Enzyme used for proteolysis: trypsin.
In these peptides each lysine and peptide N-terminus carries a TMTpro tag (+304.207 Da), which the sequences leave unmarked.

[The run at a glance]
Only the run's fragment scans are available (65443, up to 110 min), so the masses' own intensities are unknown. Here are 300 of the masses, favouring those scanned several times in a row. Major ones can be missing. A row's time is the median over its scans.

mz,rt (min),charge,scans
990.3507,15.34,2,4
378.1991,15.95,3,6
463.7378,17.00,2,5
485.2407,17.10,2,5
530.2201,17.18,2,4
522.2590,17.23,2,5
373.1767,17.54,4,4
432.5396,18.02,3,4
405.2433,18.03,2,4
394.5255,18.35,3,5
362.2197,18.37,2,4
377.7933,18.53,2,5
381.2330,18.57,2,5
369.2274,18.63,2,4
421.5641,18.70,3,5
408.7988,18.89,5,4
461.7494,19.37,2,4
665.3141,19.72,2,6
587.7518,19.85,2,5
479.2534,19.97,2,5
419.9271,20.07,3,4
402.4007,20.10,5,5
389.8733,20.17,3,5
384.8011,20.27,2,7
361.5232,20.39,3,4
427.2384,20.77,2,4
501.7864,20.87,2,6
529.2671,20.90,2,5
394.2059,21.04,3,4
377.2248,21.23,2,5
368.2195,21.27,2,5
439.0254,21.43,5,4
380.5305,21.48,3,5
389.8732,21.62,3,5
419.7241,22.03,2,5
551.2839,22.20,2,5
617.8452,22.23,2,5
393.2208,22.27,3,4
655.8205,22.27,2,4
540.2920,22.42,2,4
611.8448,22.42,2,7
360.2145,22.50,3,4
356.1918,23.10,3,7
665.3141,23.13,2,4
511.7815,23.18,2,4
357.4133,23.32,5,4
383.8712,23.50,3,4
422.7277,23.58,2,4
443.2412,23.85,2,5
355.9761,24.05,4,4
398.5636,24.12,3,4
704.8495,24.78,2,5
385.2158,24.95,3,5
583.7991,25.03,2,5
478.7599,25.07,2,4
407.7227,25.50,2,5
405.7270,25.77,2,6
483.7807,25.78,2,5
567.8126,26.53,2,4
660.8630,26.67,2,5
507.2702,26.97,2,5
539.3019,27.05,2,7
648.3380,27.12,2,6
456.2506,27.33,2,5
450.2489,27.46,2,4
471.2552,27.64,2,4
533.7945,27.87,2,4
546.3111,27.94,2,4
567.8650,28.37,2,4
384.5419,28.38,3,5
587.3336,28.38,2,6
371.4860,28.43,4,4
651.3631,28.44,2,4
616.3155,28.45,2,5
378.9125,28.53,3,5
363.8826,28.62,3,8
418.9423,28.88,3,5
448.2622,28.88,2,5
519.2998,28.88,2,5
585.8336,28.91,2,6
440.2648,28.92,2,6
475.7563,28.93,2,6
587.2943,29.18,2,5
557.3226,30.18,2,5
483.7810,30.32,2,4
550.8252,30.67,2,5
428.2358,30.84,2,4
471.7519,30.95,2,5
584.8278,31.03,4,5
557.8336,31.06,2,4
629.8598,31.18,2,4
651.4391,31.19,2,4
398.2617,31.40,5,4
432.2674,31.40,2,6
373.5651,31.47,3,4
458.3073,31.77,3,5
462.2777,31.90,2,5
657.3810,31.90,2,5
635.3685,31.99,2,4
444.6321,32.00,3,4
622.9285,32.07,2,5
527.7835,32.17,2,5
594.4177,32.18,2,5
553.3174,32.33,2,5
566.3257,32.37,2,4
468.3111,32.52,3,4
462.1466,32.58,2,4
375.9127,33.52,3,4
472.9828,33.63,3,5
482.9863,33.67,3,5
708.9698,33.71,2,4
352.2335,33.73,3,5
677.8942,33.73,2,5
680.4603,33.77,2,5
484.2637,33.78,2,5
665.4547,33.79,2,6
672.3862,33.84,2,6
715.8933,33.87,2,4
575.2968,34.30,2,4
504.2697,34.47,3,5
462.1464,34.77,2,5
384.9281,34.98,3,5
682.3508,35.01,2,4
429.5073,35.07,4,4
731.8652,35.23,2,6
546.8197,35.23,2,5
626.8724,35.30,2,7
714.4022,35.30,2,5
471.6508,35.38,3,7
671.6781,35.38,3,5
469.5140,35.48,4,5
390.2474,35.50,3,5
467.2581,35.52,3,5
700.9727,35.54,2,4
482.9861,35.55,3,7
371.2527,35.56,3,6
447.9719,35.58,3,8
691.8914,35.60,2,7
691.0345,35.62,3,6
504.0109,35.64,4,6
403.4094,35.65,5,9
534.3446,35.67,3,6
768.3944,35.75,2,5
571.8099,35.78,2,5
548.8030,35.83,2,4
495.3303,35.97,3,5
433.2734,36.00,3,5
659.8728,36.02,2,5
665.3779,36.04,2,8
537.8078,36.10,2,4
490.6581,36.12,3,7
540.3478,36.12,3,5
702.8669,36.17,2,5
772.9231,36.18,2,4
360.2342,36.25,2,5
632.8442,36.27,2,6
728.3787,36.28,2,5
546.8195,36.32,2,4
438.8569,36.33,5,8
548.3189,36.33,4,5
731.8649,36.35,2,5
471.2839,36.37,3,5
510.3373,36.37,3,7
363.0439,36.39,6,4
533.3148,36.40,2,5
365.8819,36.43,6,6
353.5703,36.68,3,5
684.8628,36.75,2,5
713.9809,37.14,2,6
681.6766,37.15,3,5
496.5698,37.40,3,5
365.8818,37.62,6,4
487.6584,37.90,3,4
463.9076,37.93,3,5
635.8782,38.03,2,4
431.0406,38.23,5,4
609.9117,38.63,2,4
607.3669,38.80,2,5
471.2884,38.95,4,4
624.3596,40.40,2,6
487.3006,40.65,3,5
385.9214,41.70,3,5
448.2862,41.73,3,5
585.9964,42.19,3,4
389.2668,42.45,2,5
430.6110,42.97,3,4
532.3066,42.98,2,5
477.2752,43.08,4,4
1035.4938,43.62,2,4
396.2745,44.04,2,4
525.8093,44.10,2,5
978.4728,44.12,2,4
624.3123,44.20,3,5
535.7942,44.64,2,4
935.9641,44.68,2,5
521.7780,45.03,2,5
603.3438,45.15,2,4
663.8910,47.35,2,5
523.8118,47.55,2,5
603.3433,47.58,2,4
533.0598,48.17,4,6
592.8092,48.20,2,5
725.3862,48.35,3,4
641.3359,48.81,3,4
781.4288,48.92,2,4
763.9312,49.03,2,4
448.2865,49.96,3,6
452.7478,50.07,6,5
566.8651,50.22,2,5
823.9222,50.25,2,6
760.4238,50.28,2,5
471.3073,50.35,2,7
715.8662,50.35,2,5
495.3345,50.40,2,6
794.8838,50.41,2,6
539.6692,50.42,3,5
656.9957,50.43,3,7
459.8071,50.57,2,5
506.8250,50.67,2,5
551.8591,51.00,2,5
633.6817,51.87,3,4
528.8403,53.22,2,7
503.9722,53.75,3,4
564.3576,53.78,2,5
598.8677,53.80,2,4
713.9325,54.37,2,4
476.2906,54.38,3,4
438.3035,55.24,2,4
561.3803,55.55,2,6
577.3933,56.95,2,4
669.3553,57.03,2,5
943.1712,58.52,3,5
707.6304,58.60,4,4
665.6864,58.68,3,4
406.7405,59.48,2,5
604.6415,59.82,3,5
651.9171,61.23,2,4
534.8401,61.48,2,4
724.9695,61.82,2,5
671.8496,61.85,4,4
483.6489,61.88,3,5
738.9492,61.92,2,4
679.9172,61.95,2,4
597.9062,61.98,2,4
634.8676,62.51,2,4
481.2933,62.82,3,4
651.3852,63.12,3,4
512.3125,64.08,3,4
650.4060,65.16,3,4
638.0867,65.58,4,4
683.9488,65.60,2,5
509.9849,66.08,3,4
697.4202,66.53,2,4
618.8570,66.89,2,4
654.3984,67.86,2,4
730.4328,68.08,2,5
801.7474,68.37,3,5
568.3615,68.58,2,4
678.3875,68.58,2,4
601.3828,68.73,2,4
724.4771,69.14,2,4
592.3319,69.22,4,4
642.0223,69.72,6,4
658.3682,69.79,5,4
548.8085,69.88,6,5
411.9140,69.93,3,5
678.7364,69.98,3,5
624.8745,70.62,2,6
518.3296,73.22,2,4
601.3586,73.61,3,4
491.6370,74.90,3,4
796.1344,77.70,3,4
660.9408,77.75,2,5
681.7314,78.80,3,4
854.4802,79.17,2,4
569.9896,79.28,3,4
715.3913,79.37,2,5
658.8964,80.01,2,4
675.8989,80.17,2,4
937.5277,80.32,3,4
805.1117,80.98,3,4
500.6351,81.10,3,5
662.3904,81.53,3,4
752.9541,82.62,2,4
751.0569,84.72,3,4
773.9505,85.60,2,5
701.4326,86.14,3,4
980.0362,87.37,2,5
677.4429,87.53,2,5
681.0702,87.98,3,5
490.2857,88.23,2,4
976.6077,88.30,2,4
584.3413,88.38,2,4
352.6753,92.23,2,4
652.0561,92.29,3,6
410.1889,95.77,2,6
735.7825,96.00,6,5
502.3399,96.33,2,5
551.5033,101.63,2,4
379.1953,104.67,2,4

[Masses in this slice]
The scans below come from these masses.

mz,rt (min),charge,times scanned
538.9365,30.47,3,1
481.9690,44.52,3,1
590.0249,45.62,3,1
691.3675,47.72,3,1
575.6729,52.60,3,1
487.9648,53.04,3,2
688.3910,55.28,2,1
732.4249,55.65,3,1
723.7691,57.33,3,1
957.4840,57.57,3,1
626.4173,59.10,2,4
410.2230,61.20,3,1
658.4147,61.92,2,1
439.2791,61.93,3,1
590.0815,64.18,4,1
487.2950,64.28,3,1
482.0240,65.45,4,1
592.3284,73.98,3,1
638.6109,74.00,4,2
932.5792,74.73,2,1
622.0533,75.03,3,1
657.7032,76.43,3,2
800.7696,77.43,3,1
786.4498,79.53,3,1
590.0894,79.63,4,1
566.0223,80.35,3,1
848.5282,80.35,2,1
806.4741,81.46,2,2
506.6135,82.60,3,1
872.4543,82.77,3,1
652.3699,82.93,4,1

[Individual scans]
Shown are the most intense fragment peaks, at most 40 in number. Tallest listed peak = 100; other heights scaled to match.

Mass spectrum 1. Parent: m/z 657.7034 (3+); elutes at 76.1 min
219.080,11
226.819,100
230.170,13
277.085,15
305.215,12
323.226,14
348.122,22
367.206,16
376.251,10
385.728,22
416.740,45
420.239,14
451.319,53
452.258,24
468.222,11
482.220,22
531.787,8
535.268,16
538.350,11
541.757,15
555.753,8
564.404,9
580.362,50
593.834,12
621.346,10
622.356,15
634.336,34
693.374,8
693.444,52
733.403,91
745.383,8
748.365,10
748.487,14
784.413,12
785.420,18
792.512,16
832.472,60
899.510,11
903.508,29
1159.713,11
ID: DDVVVAM[+15.9949]EVLEK
Assignment confidence: 99%
Peak identities:
- 451.319: y1 +K
- 580.362: y2 +E
- 693.444: y3 +L
- 792.512: y4 +V
- 420.239: b1 +D
- 535.268: b2 +D
- 634.336: b3 +V
- 733.403: b4 +V
- 832.472: b5 +V
- 903.508: b6 +A
- 219.080: int. AM[+15.9949]
- 277.085: int. M[+15.9949]E
- 348.122: int. AM[+15.9949]E
- 305.215: intact tag

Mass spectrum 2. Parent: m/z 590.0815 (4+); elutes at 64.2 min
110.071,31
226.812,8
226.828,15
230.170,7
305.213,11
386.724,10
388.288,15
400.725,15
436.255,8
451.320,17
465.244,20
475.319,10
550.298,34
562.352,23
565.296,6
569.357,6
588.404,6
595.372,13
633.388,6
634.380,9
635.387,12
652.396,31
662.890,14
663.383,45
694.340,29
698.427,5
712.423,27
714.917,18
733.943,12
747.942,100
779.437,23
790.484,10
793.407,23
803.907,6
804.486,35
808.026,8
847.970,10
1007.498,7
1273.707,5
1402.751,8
ID: MNLHEYQAKQLFAR
Assignment confidence: 99%
Peak identities:
- 569.357: y7++
- 633.388: y8++ +Q
- 714.917: y9++ +Y
- 779.437: y10++ +E
- 847.970: y11++ +H
- 436.255: b1 +M
- 550.298: b2 +N
- 663.383: b3 +L
- 400.725: b4++ +H
- 465.244: b5++ +E
- 635.387: a3
- 110.071: Imm-H
- 305.213: intact tag

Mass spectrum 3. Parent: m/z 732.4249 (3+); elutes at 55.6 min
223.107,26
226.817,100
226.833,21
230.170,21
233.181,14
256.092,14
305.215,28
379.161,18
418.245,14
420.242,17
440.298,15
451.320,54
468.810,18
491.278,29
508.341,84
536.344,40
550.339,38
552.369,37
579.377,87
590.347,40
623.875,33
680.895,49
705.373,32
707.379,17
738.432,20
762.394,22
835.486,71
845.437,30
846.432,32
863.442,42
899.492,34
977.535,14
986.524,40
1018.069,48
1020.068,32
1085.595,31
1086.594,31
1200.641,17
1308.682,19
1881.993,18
ID: KAAGYFNPGETK
Assignment confidence: 99%
Peak identities:
- 451.320: y1 +K
- 552.369: y2 +T
- 738.432: y4 +GE
- 835.486: y5 +P
- 418.245: y5++
- 440.298: b3++ +KAA
- 468.810: b4++ +G
- 550.339: b5++ +Y
- 623.875: b6++ +F
- 680.895: b7++ +N
- 305.215: intact tag

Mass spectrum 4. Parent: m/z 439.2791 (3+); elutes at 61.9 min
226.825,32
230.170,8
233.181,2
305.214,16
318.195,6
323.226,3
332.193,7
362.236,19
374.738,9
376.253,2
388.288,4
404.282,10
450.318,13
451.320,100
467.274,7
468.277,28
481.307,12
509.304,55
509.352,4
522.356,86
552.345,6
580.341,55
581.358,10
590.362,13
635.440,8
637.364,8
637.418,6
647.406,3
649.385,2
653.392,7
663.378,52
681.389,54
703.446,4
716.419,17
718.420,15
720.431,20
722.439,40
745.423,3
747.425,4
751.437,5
ID: GFATIAK
Assignment confidence: 98%
Peak identities:
- 451.320: y1 +K
- 522.356: y2 +A
- 635.440: y3 +I
- 362.236: b1 +G
- 509.304: b2 +F
- 580.341: b3 +A
- 681.389: b4 +T
- 663.378: b4-H2O
- 481.307: a2
- 552.345: a3
- 653.392: a4
- 305.214: intact tag

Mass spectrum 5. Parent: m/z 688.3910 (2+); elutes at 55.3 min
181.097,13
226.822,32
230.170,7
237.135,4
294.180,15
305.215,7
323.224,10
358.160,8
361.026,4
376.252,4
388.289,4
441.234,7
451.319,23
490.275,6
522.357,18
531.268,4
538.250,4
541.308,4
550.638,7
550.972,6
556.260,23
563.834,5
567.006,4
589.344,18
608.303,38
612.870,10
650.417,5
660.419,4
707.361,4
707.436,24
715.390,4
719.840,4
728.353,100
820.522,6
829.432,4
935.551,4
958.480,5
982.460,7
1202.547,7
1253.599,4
ID: no confident match

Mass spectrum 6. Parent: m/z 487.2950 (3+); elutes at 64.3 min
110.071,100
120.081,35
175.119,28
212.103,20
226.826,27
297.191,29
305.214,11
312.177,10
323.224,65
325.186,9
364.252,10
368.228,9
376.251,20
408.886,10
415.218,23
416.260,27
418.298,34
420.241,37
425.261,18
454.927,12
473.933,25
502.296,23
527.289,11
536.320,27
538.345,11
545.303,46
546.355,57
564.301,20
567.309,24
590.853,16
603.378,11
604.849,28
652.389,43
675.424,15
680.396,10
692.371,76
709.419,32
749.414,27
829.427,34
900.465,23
ID: LQYVNIIHR
Assignment confidence: 99%
Peak identities:
- 175.119: y1 +R
- 312.177: y2 +H
- 425.261: y3 +I
- 538.345: y4 +I
- 652.389: y5 +N
- 418.298: b1 +L
- 546.355: b2 +Q
- 709.419: b3 +Y
- 110.071: Imm-H
- 305.214: intact tag

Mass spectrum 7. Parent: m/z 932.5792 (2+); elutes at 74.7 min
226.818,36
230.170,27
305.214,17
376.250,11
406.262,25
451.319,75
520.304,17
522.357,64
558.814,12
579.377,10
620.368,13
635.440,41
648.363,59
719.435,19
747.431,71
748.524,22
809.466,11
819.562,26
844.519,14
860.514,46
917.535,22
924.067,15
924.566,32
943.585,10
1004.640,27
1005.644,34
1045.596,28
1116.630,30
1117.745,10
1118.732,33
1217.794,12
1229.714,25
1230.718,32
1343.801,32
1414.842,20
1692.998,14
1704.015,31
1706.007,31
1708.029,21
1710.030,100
ID: TNQVLGQALLAK
Assignment confidence: 99%
Peak identities:
- 451.319: y1 +K
- 522.357: y2 +A
- 635.440: y3 +L
- 748.524: y4 +L
- 819.562: y5 +A
- 1004.640: y7 +GQ
- 406.262: b1 +T
- 520.304: b2 +N
- 648.363: b3 +Q
- 747.431: b4 +V
- 860.514: b5 +L
- 917.535: b6 +G
- 1045.596: b7 +Q
- 1116.630: b8 +A
- 1229.714: b9 +L
- 620.368: a3
- 719.435: a4
- 924.067: p-NH3++
- 305.214: intact tag
- 924.566: p-NH3++ isotope
- 1005.644: y7 isotope
- 1230.718: b9 isotope

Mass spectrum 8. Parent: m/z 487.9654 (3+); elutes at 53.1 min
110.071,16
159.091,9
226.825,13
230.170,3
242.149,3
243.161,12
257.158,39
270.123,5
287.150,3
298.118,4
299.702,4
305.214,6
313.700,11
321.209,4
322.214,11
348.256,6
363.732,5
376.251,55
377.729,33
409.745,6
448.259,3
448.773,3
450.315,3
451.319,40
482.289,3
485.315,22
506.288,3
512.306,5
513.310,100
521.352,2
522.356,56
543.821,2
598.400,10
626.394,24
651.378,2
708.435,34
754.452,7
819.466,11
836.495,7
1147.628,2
ID: AHIQWAK
Assignment confidence: 99%
Peak identities:
- 451.319: y1 +K
- 522.356: y2 +A
- 708.435: y3 +W
- 836.495: y4 +Q
- 543.821: y6++ +HI
- 376.251: b1 +A
- 513.310: b2 +H
- 257.158: b2++
- 626.394: b3 +I
- 313.700: b3++
- 754.452: b4 +Q
- 377.729: b4++
- 506.288: b6++ +WA
- 819.466: y4-NH3
- 348.256: a1
- 485.315: a2
- 598.400: a3
- 482.289: p-NH3+++
- 242.149: int. IQ
- 110.071: Imm-H
- 159.091: Imm-W
- 305.214: intact tag

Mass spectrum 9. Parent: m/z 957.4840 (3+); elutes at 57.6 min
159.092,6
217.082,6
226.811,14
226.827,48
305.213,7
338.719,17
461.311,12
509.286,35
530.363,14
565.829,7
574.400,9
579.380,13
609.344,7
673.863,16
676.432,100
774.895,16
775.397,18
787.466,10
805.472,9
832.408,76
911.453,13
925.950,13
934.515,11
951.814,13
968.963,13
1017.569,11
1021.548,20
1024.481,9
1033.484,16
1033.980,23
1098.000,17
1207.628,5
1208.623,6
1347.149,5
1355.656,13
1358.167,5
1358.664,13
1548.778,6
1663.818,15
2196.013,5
ID: RIPSSGDLSESDDWSEEPKQ
Assignment confidence: 99%
Peak identities:
- 579.380: y2 +KQ
- 676.432: y3 +P
- 338.719: y3++
- 805.472: y4 +E
- 934.515: y5 +E
- 1021.548: y6 +S
- 1207.628: y7 +W
- 461.311: b1 +R
- 574.400: b2 +I
- 1017.569: b7
- 509.286: b7++
- 565.829: b8++ +L
- 609.344: b9++ +S
- 673.863: b10++ +E
- 1548.778: b12 +SD
- 774.895: b12++
- 1663.818: b13 +D
- 832.408: b13++
- 968.963: b15++ +WS
- 1033.484: b16++ +E
- 1098.000: b17++ +E
- 787.466: y4-H2O
- 1024.481: b16-H2O++
- 951.814: p-NH3+++
- 217.082: int. SE
- 530.363: int. PK
- 159.092: Imm-W
- 305.213: intact tag
- 775.397: b12++ isotope
- 1033.980: b16++ isotope
- 1208.623: y7 isotope

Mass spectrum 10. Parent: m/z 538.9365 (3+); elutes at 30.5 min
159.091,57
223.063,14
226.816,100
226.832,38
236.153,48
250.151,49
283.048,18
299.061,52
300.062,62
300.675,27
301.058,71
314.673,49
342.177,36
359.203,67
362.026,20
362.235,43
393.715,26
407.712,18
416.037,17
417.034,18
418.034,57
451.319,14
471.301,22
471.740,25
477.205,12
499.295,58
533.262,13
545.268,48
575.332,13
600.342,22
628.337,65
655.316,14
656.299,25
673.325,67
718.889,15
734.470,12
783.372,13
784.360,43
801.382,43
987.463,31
ID: GHEWQQGEPSR
Assignment confidence: 99%
Peak identities:
- 359.203: y3 +PSR
- 545.268: y5 +GE
- 673.325: y6 +Q
- 801.382: y7 +Q
- 987.463: y8 +W
- 362.235: b1 +G
- 499.295: b2 +H
- 250.151: b2++
- 628.337: b3 +E
- 314.673: b3++
- 407.712: b4++ +W
- 471.740: b5++ +Q
- 342.177: y3-NH3
- 655.316: y6-H2O
- 656.299: y6-NH3
- 783.372: y7-H2O
- 784.360: y7-NH3
- 471.301: a2
- 600.342: a3
- 533.262: p-NH3+++
- 159.091: Imm-W

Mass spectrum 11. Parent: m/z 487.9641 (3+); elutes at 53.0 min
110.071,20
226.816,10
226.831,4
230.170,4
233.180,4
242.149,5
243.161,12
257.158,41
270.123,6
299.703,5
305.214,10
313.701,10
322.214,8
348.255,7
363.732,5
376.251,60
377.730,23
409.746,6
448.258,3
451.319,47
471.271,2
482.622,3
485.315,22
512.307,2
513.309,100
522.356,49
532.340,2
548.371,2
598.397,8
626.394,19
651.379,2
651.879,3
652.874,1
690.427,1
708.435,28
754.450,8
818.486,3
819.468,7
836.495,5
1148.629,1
The same precursor as scan 8 and at about the same time. Recurring here: that scan's b3, b3++, b4, b4++, y1, y2, y3 and y4.
ID: AHIQWAK
Assignment confidence: 99%
Peak identities:
- 451.319: y1 +K
- 522.356: y2 +A
- 708.435: y3 +W
- 836.495: y4 +Q
- 376.251: b1 +A
- 513.309: b2 +H
- 257.158: b2++
- 626.394: b3 +I
- 313.701: b3++
- 754.450: b4 +Q
- 377.730: b4++
- 690.427: y3-H2O
- 818.486: y4-H2O
- 819.468: y4-NH3
- 348.255: a1
- 485.315: a2
- 598.397: a3
- 242.149: int. IQ
- 110.071: Imm-H
- 305.214: intact tag

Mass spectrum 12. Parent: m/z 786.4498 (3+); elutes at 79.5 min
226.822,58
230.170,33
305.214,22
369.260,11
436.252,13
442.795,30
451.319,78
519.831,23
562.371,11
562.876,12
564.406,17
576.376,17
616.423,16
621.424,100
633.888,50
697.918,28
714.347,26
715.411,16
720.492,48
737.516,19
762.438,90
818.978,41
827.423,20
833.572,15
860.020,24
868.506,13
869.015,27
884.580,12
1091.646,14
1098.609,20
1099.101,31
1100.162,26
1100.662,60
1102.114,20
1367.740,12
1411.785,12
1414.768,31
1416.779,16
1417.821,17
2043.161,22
ID: MYDIVTEFNGKK
Assignment confidence: 90%
Peak identities:
- 451.319: y1 +K
- 436.252: b1 +M
- 714.347: b3 +YD
- 827.423: b4 +I
- 305.214: intact tag

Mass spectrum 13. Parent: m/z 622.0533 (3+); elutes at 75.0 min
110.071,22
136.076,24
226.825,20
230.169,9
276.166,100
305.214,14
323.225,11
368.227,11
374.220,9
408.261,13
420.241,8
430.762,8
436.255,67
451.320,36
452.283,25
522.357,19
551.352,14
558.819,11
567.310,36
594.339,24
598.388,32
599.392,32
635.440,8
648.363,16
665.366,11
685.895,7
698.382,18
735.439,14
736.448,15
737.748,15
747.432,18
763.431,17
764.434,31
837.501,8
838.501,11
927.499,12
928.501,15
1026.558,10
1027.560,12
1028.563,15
Same neutral mass as scan 7, at another charge and at about the same time. Recurring here: scan 7's b3, b4, y1, y2 and y3.
ID: TNQVLGQALLAK
Assignment confidence: 90%
Peak identities:
- 451.320: y1 +K
- 522.357: y2 +A
- 635.440: y3 +L
- 648.363: b3 +TNQ
- 747.432: b4 +V
- 1028.563: b7-NH3
- 305.214: intact tag

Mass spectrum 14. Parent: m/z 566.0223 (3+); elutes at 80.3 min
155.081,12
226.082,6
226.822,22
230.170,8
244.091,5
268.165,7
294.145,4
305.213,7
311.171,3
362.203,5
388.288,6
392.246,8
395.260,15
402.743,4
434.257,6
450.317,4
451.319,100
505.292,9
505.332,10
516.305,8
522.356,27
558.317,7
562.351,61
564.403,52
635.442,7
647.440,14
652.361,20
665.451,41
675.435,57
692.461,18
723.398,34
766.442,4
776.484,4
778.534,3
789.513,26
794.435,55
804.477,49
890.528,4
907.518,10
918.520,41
ID: SLGLENLTLK
Assignment confidence: 99%
Peak identities:
- 451.319: y1 +K
- 564.403: y2 +L
- 665.451: y3 +T
- 778.534: y4 +L
- 392.246: b1 +S
- 505.332: b2 +L
- 562.351: b3 +G
- 675.435: b4 +L
- 804.477: b5 +E
- 918.520: b6 +N
- 647.440: y3-H2O
- 776.484: a5
- 890.528: a6
- 226.082: int. EN-H2O
- 244.091: int. EN
- 305.213: intact tag
Probable co-eluting peptide: EAFAAIPGLAK [z=3] - b2 505.292, y2 522.356, y3 635.442, b3 652.361, y4 692.461, b4 723.398, y5 789.513, b5 794.435, b6 907.518

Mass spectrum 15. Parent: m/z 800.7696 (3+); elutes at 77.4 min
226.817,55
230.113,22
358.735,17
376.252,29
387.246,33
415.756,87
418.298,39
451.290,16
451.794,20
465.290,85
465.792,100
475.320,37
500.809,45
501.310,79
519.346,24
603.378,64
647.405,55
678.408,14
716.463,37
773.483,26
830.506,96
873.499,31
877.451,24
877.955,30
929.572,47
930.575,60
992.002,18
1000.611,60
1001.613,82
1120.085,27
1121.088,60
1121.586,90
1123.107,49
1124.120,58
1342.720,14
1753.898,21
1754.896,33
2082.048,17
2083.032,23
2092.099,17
ID: LTQPEWFGWSQEKR
Assignment confidence: 90%
Peak identities:
- 1753.898: y11
- 877.451: y11++
- 992.002: y13++ +TQ
- 418.298: b1 +L
- 519.346: b2 +T
- 647.405: b3 +Q
- 873.499: b5 +PE
- 877.955: y11++ isotope
- 1754.896: y11 isotope

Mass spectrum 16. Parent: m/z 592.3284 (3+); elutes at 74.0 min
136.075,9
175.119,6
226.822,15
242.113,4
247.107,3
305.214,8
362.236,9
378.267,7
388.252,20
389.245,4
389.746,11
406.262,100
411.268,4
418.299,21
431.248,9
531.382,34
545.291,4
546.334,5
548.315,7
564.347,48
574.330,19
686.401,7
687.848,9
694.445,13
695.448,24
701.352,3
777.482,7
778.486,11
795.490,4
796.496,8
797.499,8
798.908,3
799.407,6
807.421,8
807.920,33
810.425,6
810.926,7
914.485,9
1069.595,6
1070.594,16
ID: WRVDNNPMGLLR
Assignment confidence: 90%
Peak identities:
- 175.119: y1 +R
- 686.401: y6
- 914.485: y8 +NN
- 431.248: b4++
- 545.291: b6++ +NN
- 687.848: b9++ +PMG
- 305.214: intact tag

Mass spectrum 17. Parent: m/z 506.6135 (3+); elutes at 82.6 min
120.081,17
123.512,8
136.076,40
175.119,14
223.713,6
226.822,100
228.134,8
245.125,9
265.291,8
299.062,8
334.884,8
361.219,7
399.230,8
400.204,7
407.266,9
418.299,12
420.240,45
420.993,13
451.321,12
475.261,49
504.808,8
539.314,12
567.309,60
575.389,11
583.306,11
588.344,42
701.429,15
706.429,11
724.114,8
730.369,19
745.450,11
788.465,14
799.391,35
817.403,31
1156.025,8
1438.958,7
ID: DFYSLLNVSR
Assignment confidence: 99%
Peak identities:
- 175.119: y1 +R
- 361.219: y3 +VS
- 475.261: y4 +N
- 588.344: y5 +L
- 701.429: y6 +L
- 788.465: y7 +S
- 420.240: b1 +D
- 567.309: b2 +F
- 730.369: b3 +Y
- 817.403: b4 +S
- 245.125: y2-NH3
- 799.391: b4-H2O
- 539.314: a2
- 228.134: int. LN
- 120.081: Imm-F
- 136.076: Imm-Y

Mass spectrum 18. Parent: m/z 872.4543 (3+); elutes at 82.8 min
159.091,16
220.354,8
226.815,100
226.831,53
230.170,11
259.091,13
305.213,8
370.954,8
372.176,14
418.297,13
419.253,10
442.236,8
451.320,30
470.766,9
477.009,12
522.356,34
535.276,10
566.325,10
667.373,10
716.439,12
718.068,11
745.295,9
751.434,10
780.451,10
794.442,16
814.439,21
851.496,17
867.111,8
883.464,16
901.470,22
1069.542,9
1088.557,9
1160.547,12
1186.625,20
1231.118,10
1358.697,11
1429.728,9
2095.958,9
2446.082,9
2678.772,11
ID: NFTFSWVAGDLDQNGHAK
Assignment confidence: 99%
Peak identities:
- 451.320: y1 +K
- 522.356: y2 +A
- 716.439: y4 +GH
- 1358.697: y10
- 419.253: b1 +N
- 566.325: b2 +F
- 667.373: b3 +T
- 814.439: b4 +F
- 901.470: b5 +S
- 1186.625: b7 +WV
- 1429.728: b10 +AGD
- 883.464: b5-H2O
- 1069.542: b6-H2O
- 159.091: Imm-W
- 305.213: intact tag

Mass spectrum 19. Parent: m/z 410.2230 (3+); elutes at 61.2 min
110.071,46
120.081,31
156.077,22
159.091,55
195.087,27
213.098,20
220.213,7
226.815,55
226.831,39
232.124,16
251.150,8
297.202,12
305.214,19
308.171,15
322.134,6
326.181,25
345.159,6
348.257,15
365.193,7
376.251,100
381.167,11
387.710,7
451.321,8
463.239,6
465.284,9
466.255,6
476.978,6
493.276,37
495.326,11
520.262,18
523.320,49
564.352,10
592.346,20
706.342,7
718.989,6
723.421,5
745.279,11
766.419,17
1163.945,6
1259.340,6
ID: AFWGHIGH
Assignment confidence: 99%
Peak identities:
- 156.077: y1 +H
- 213.098: y2 +G
- 326.181: y3 +I
- 463.239: y4 +H
- 232.124: y4++
- 520.262: y5 +G
- 706.342: y6 +W
- 376.251: b1 +A
- 523.320: b2 +F
- 766.419: b4 +WG
- 195.087: y2-H2O
- 308.171: y3-H2O
- 348.257: a1
- 495.326: a2
- 251.150: int. HI
- 365.193: int. GHIG
- 381.167: int. WGH
- 110.071: Imm-H
- 120.081: Imm-F
- 159.091: Imm-W
- 305.214: intact tag

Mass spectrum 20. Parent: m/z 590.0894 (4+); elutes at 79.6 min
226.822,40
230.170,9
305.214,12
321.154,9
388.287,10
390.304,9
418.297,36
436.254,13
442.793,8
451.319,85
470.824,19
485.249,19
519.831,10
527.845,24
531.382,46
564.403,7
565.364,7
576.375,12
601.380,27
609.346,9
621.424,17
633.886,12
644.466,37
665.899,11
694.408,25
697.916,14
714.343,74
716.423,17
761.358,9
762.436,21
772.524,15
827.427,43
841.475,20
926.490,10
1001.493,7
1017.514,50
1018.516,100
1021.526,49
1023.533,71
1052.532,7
Same neutral mass as scan 12, at another charge and at about the same time. Recurring here: that scan's b1, b3, b4 and y1.
ID: MYDIVTEFNGKK
Assignment confidence: 99%
Peak identities:
- 451.319: y1 +K
- 470.824: y3++ +GK
- 527.845: y4++ +N
- 601.380: y5++ +F
- 665.899: y6++ +E
- 716.423: y7++ +T
- 436.254: b1 +M
- 714.343: b3 +YD
- 827.427: b4 +I
- 926.490: b5 +V
- 305.214: intact tag

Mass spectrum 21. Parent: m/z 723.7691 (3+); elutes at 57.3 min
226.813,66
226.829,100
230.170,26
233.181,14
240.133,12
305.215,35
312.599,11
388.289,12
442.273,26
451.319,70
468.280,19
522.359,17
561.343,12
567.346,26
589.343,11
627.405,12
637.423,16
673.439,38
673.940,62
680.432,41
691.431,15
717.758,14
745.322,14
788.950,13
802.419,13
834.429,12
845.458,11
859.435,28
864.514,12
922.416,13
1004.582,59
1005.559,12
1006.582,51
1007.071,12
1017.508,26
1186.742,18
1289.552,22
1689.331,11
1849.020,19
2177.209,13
ID: HFNAAALKDAAK
Assignment confidence: 99%
Peak identities:
- 451.319: y1 +K
- 522.359: y2 +A
- 627.405: y6++
- 864.514: y11++
- 442.273: b1 +H
- 589.343: b2 +F
- 845.458: b5 +NAA
- 788.950: b9++
- 561.343: a2
- 717.758: p-H2O+++
- 305.215: intact tag

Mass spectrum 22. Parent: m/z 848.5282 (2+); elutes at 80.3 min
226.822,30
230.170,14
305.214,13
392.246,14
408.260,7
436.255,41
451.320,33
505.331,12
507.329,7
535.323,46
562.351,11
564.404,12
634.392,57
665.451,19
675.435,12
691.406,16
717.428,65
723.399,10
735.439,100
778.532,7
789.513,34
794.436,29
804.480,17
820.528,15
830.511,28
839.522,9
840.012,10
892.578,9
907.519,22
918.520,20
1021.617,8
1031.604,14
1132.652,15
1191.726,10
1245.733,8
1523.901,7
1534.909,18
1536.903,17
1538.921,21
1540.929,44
Same neutral mass as scan 14, at another charge and at about the same time. Recurring here: scan 14's b3, b4, b5, b6, y1, y2, y3 and y4.
ID: SLGLENLTLK
Assignment confidence: 99%
Peak identities:
- 451.320: y1 +K
- 564.404: y2 +L
- 665.451: y3 +T
- 778.532: y4 +L
- 892.578: y5 +N
- 1021.617: y6 +E
- 1191.726: y8 +GL
- 392.246: b1 +S
- 505.331: b2 +L
- 562.351: b3 +G
- 675.435: b4 +L
- 804.480: b5 +E
- 918.520: b6 +N
- 1031.604: b7 +L
- 1132.652: b8 +T
- 1245.733: b9 +L
- 839.522: p-H2O++
- 840.012: p-NH3++
- 305.214: intact tag

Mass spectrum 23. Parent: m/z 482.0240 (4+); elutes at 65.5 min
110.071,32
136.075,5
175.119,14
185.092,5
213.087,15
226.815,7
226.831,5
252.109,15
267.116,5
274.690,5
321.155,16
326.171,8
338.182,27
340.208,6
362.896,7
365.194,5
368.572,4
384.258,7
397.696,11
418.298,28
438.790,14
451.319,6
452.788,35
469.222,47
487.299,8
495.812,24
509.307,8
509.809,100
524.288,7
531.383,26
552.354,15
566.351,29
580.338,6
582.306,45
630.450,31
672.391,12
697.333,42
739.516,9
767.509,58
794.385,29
ID: LIVHHNLPDLMYR
Assignment confidence: 99%
Peak identities:
- 175.119: y1 +R
- 338.182: y2 +Y
- 469.222: y3 +M
- 582.306: y4 +L
- 697.333: y5 +D
- 794.385: y6 +P
- 397.696: y6++
- 418.298: b1 +L
- 531.383: b2 +I
- 630.450: b3 +V
- 767.509: b4 +H
- 384.258: b4++
- 452.788: b5++ +H
- 509.809: b6++ +N
- 340.208: b6+++
- 566.351: b7++ +L
- 672.391: b9++ +PD
- 321.155: y2-NH3
- 739.516: a4
- 185.092: int. PD-CO
- 213.087: int. PD
- 252.109: int. HN
- 326.171: int. LPD
- 365.194: int. HNL
- 110.071: Imm-H
- 136.075: Imm-Y

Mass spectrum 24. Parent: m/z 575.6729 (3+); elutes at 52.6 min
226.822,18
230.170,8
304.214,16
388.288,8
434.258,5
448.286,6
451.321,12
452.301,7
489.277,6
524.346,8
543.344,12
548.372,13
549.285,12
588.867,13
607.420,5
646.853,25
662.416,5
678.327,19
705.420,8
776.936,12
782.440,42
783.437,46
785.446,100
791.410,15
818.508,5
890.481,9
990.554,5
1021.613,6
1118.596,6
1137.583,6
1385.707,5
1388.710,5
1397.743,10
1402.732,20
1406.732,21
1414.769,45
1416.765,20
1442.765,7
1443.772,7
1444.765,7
ID: EDEIVIDRK
Assignment confidence: 99%
Peak identities:
- 451.321: y1 +K
- 607.420: y2 +R
- 304.214: y2++
- 524.346: y6++
- 588.867: y7++ +E
- 434.258: b1 +E
- 549.285: b2 +D
- 678.327: b3 +E
- 791.410: b4 +I
- 890.481: b5 +V
- 1118.596: b7 +ID
- 705.420: y3-NH3
- 818.508: y4-NH3

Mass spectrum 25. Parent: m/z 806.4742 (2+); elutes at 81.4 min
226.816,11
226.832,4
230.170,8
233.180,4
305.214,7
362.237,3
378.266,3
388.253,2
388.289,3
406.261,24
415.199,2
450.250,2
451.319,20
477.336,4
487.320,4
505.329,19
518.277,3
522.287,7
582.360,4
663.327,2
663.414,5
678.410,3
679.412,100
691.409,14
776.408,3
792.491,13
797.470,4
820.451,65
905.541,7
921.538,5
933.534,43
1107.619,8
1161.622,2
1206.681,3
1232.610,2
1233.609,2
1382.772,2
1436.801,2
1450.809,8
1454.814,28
ID: TVWEIPMK
Assignment confidence: 99%
Peak identities:
- 451.319: y1 +K
- 582.360: y2 +M
- 679.412: y3 +P
- 792.491: y4 +I
- 921.538: y5 +E
- 1107.619: y6 +W
- 1206.681: y7 +V
- 406.261: b1 +T
- 505.329: b2 +V
- 691.409: b3 +W
- 820.451: b4 +E
- 933.534: b5 +I
- 1161.622: b7 +PM
- 487.320: b2-H2O
- 378.266: a1
- 477.336: a2
- 663.414: a3
- 905.541: a5
- 797.470: p-H2O++
- 415.199: int. VWE
- 305.214: intact tag

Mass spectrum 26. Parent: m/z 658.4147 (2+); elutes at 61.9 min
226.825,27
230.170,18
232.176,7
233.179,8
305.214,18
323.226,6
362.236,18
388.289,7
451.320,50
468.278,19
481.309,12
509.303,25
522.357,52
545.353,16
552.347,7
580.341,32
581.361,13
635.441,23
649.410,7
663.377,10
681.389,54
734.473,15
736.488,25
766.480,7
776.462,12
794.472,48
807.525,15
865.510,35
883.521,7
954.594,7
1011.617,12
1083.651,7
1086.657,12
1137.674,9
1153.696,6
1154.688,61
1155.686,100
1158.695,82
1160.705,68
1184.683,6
Same neutral mass as scan 4, at another charge and at about the same time. Recurring here: scan 4's b1, b2, b3, b4, y1, y2 and y3.
ID: GFATIAK
Assignment confidence: 99%
Peak identities:
- 451.320: y1 +K
- 522.357: y2 +A
- 635.441: y3 +I
- 736.488: y4 +T
- 807.525: y5 +A
- 954.594: y6 +F
- 362.236: b1 +G
- 509.303: b2 +F
- 580.341: b3 +A
- 681.389: b4 +T
- 794.472: b5 +I
- 865.510: b6 +A
- 663.377: b4-H2O
- 776.462: b5-H2O
- 481.309: a2
- 552.347: a3
- 766.480: a5
- 649.410: p-H2O++
- 305.214: intact tag

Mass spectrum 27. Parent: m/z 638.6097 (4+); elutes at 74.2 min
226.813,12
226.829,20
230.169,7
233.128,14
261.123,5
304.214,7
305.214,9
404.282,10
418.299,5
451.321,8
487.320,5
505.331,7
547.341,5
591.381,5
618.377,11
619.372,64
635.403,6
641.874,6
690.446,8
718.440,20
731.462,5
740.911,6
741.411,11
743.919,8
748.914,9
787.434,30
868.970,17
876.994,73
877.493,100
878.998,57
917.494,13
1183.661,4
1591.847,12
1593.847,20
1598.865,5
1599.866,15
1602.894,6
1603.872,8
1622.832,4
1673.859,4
ID: VTNVPYSGFNESVVFKR
Assignment confidence: 99%
Peak identities:
- 304.214: y2++ +KR
- 641.874: y8++
- 743.919: y10++ +GF
- 787.434: y11++ +S
- 868.970: y12++ +Y
- 917.494: y13++ +P
- 404.282: b1 +V
- 505.331: b2 +T
- 619.372: b3 +N
- 718.440: b4 +V
- 487.320: b2-H2O
- 591.381: a3
- 690.446: a4
- 305.214: intact tag

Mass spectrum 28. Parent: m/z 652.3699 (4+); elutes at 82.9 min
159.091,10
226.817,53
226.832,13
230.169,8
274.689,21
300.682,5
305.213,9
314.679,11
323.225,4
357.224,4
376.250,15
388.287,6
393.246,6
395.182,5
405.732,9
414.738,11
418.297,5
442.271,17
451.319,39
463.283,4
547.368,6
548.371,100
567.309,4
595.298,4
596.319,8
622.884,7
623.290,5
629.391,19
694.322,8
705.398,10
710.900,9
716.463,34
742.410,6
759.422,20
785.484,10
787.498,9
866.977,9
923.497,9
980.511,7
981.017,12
ID: APVGVGFTVVDHFTNNVPK
Assignment confidence: 90%
Peak identities:
- 451.319: y1 +K
- 548.371: y2 +P
- 274.689: y2++
- 376.250: b1 +A
- 629.391: b4 +PVG
- 785.484: b6 +VG
- 742.410: b12++
- 923.497: b15++ +FTN
- 980.511: b16++ +N
- 981.017: y15-NH3++
- 305.213: intact tag

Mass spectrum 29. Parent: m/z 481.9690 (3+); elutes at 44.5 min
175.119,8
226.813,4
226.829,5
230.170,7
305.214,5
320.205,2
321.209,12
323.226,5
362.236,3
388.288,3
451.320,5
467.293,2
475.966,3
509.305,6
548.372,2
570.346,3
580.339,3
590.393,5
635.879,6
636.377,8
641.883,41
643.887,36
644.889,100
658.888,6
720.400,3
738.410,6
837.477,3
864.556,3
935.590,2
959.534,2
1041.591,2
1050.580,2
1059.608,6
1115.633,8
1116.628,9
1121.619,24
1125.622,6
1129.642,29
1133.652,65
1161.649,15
ID: GFAGTVKR
Assignment confidence: 90%
Peak identities:
- 175.119: y1 +R
- 864.556: y5
- 935.590: y6 +A
- 362.236: b1 +G
- 509.305: b2 +F
- 580.339: b3 +A
- 738.410: b5 +GT
- 837.477: b6 +V
- 590.393: y2-NH3
- 720.400: b5-H2O
- 475.966: p-H2O+++
- 305.214: intact tag

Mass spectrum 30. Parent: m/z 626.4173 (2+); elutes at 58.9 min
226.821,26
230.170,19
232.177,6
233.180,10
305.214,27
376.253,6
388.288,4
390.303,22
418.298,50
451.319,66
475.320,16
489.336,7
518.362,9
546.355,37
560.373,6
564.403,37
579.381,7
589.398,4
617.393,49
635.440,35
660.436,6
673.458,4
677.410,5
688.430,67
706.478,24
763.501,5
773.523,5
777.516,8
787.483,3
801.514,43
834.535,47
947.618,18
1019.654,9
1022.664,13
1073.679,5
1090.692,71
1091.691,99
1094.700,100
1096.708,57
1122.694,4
ID: LGAAAIK
Assignment confidence: 99%
Peak identities:
- 451.319: y1 +K
- 564.403: y2 +I
- 635.440: y3 +A
- 706.478: y4 +A
- 777.516: y5 +A
- 834.535: y6 +G
- 418.298: b1 +L
- 475.320: b2 +G
- 546.355: b3 +A
- 617.393: b4 +A
- 688.430: b5 +A
- 801.514: b6 +I
- 390.303: a1
- 518.362: a3
- 589.398: a4
- 660.436: a5
- 773.523: a6
- 305.214: intact tag

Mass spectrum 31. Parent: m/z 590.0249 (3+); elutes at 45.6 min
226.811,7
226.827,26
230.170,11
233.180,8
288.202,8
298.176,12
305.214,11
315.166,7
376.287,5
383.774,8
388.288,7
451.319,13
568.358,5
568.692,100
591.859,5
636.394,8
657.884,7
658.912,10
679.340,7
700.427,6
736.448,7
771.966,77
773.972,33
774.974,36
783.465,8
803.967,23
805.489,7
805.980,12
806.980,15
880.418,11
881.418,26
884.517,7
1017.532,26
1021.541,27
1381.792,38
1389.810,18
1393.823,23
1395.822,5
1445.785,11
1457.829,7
ID: M[+15.9949]KTFNAK
Assignment confidence: 90%
Peak identities:
- 451.319: y1 +K
- 636.394: y3 +NA
- 783.465: y4 +F
- 884.517: y5 +T
- 658.912: y6++ +K
- 568.692: p-CH4SO+++
- 305.214: intact tag

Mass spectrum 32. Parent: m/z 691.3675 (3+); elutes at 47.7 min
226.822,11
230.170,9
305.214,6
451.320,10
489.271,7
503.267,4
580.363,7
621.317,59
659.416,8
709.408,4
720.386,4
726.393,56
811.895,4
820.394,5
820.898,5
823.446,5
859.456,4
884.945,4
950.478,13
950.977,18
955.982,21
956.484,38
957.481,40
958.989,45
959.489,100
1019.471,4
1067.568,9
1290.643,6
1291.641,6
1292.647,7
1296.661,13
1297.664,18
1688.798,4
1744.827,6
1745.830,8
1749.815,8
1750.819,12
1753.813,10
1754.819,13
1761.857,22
ID: SNDVREPFNEEK
Assignment confidence: 99%
Peak identities:
- 451.320: y1 +K
- 580.363: y2 +E
- 709.408: y3 +E
- 823.446: y4 +N
- 1067.568: y6 +PF
- 726.393: y9++ +VRE
- 621.317: b3 +SND
- 720.386: b4 +V
- 503.267: b6++ +RE
- 859.456: b5-NH3
- 305.214: intact tag

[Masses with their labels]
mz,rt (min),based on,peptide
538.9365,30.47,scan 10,GHEWQQGEPSR
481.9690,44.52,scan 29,GFAGTVKR
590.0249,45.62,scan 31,M[+15.9949]KTFNAK
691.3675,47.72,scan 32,SNDVREPFNEEK
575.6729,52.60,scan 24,EDEIVIDRK
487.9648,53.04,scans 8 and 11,AHIQWAK
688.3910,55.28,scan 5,unlabelled
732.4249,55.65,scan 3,KAAGYFNPGETK
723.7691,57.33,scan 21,HFNAAALKDAAK
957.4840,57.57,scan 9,RIPSSGDLSESDDWSEEPKQ
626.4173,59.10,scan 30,LGAAAIK
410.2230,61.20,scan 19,AFWGHIGH
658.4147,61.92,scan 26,GFATIAK
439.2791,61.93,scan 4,GFATIAK
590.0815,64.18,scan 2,MNLHEYQAKQLFAR
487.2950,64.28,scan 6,LQYVNIIHR
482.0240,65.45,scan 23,LIVHHNLPDLMYR
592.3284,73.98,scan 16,WRVDNNPMGLLR
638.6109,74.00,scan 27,VTNVPYSGFNESVVFKR
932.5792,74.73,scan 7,TNQVLGQALLAK
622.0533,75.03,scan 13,TNQVLGQALLAK
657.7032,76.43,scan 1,DDVVVAM[+15.9949]EVLEK
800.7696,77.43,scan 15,LTQPEWFGWSQEKR
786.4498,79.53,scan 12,MYDIVTEFNGKK
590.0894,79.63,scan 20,MYDIVTEFNGKK
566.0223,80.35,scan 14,SLGLENLTLK
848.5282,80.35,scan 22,SLGLENLTLK
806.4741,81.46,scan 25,TVWEIPMK
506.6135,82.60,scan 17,DFYSLLNVSR
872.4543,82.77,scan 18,NFTFSWVAGDLDQNGHAK
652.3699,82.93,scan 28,APVGVGFTVVDHFTNNVPK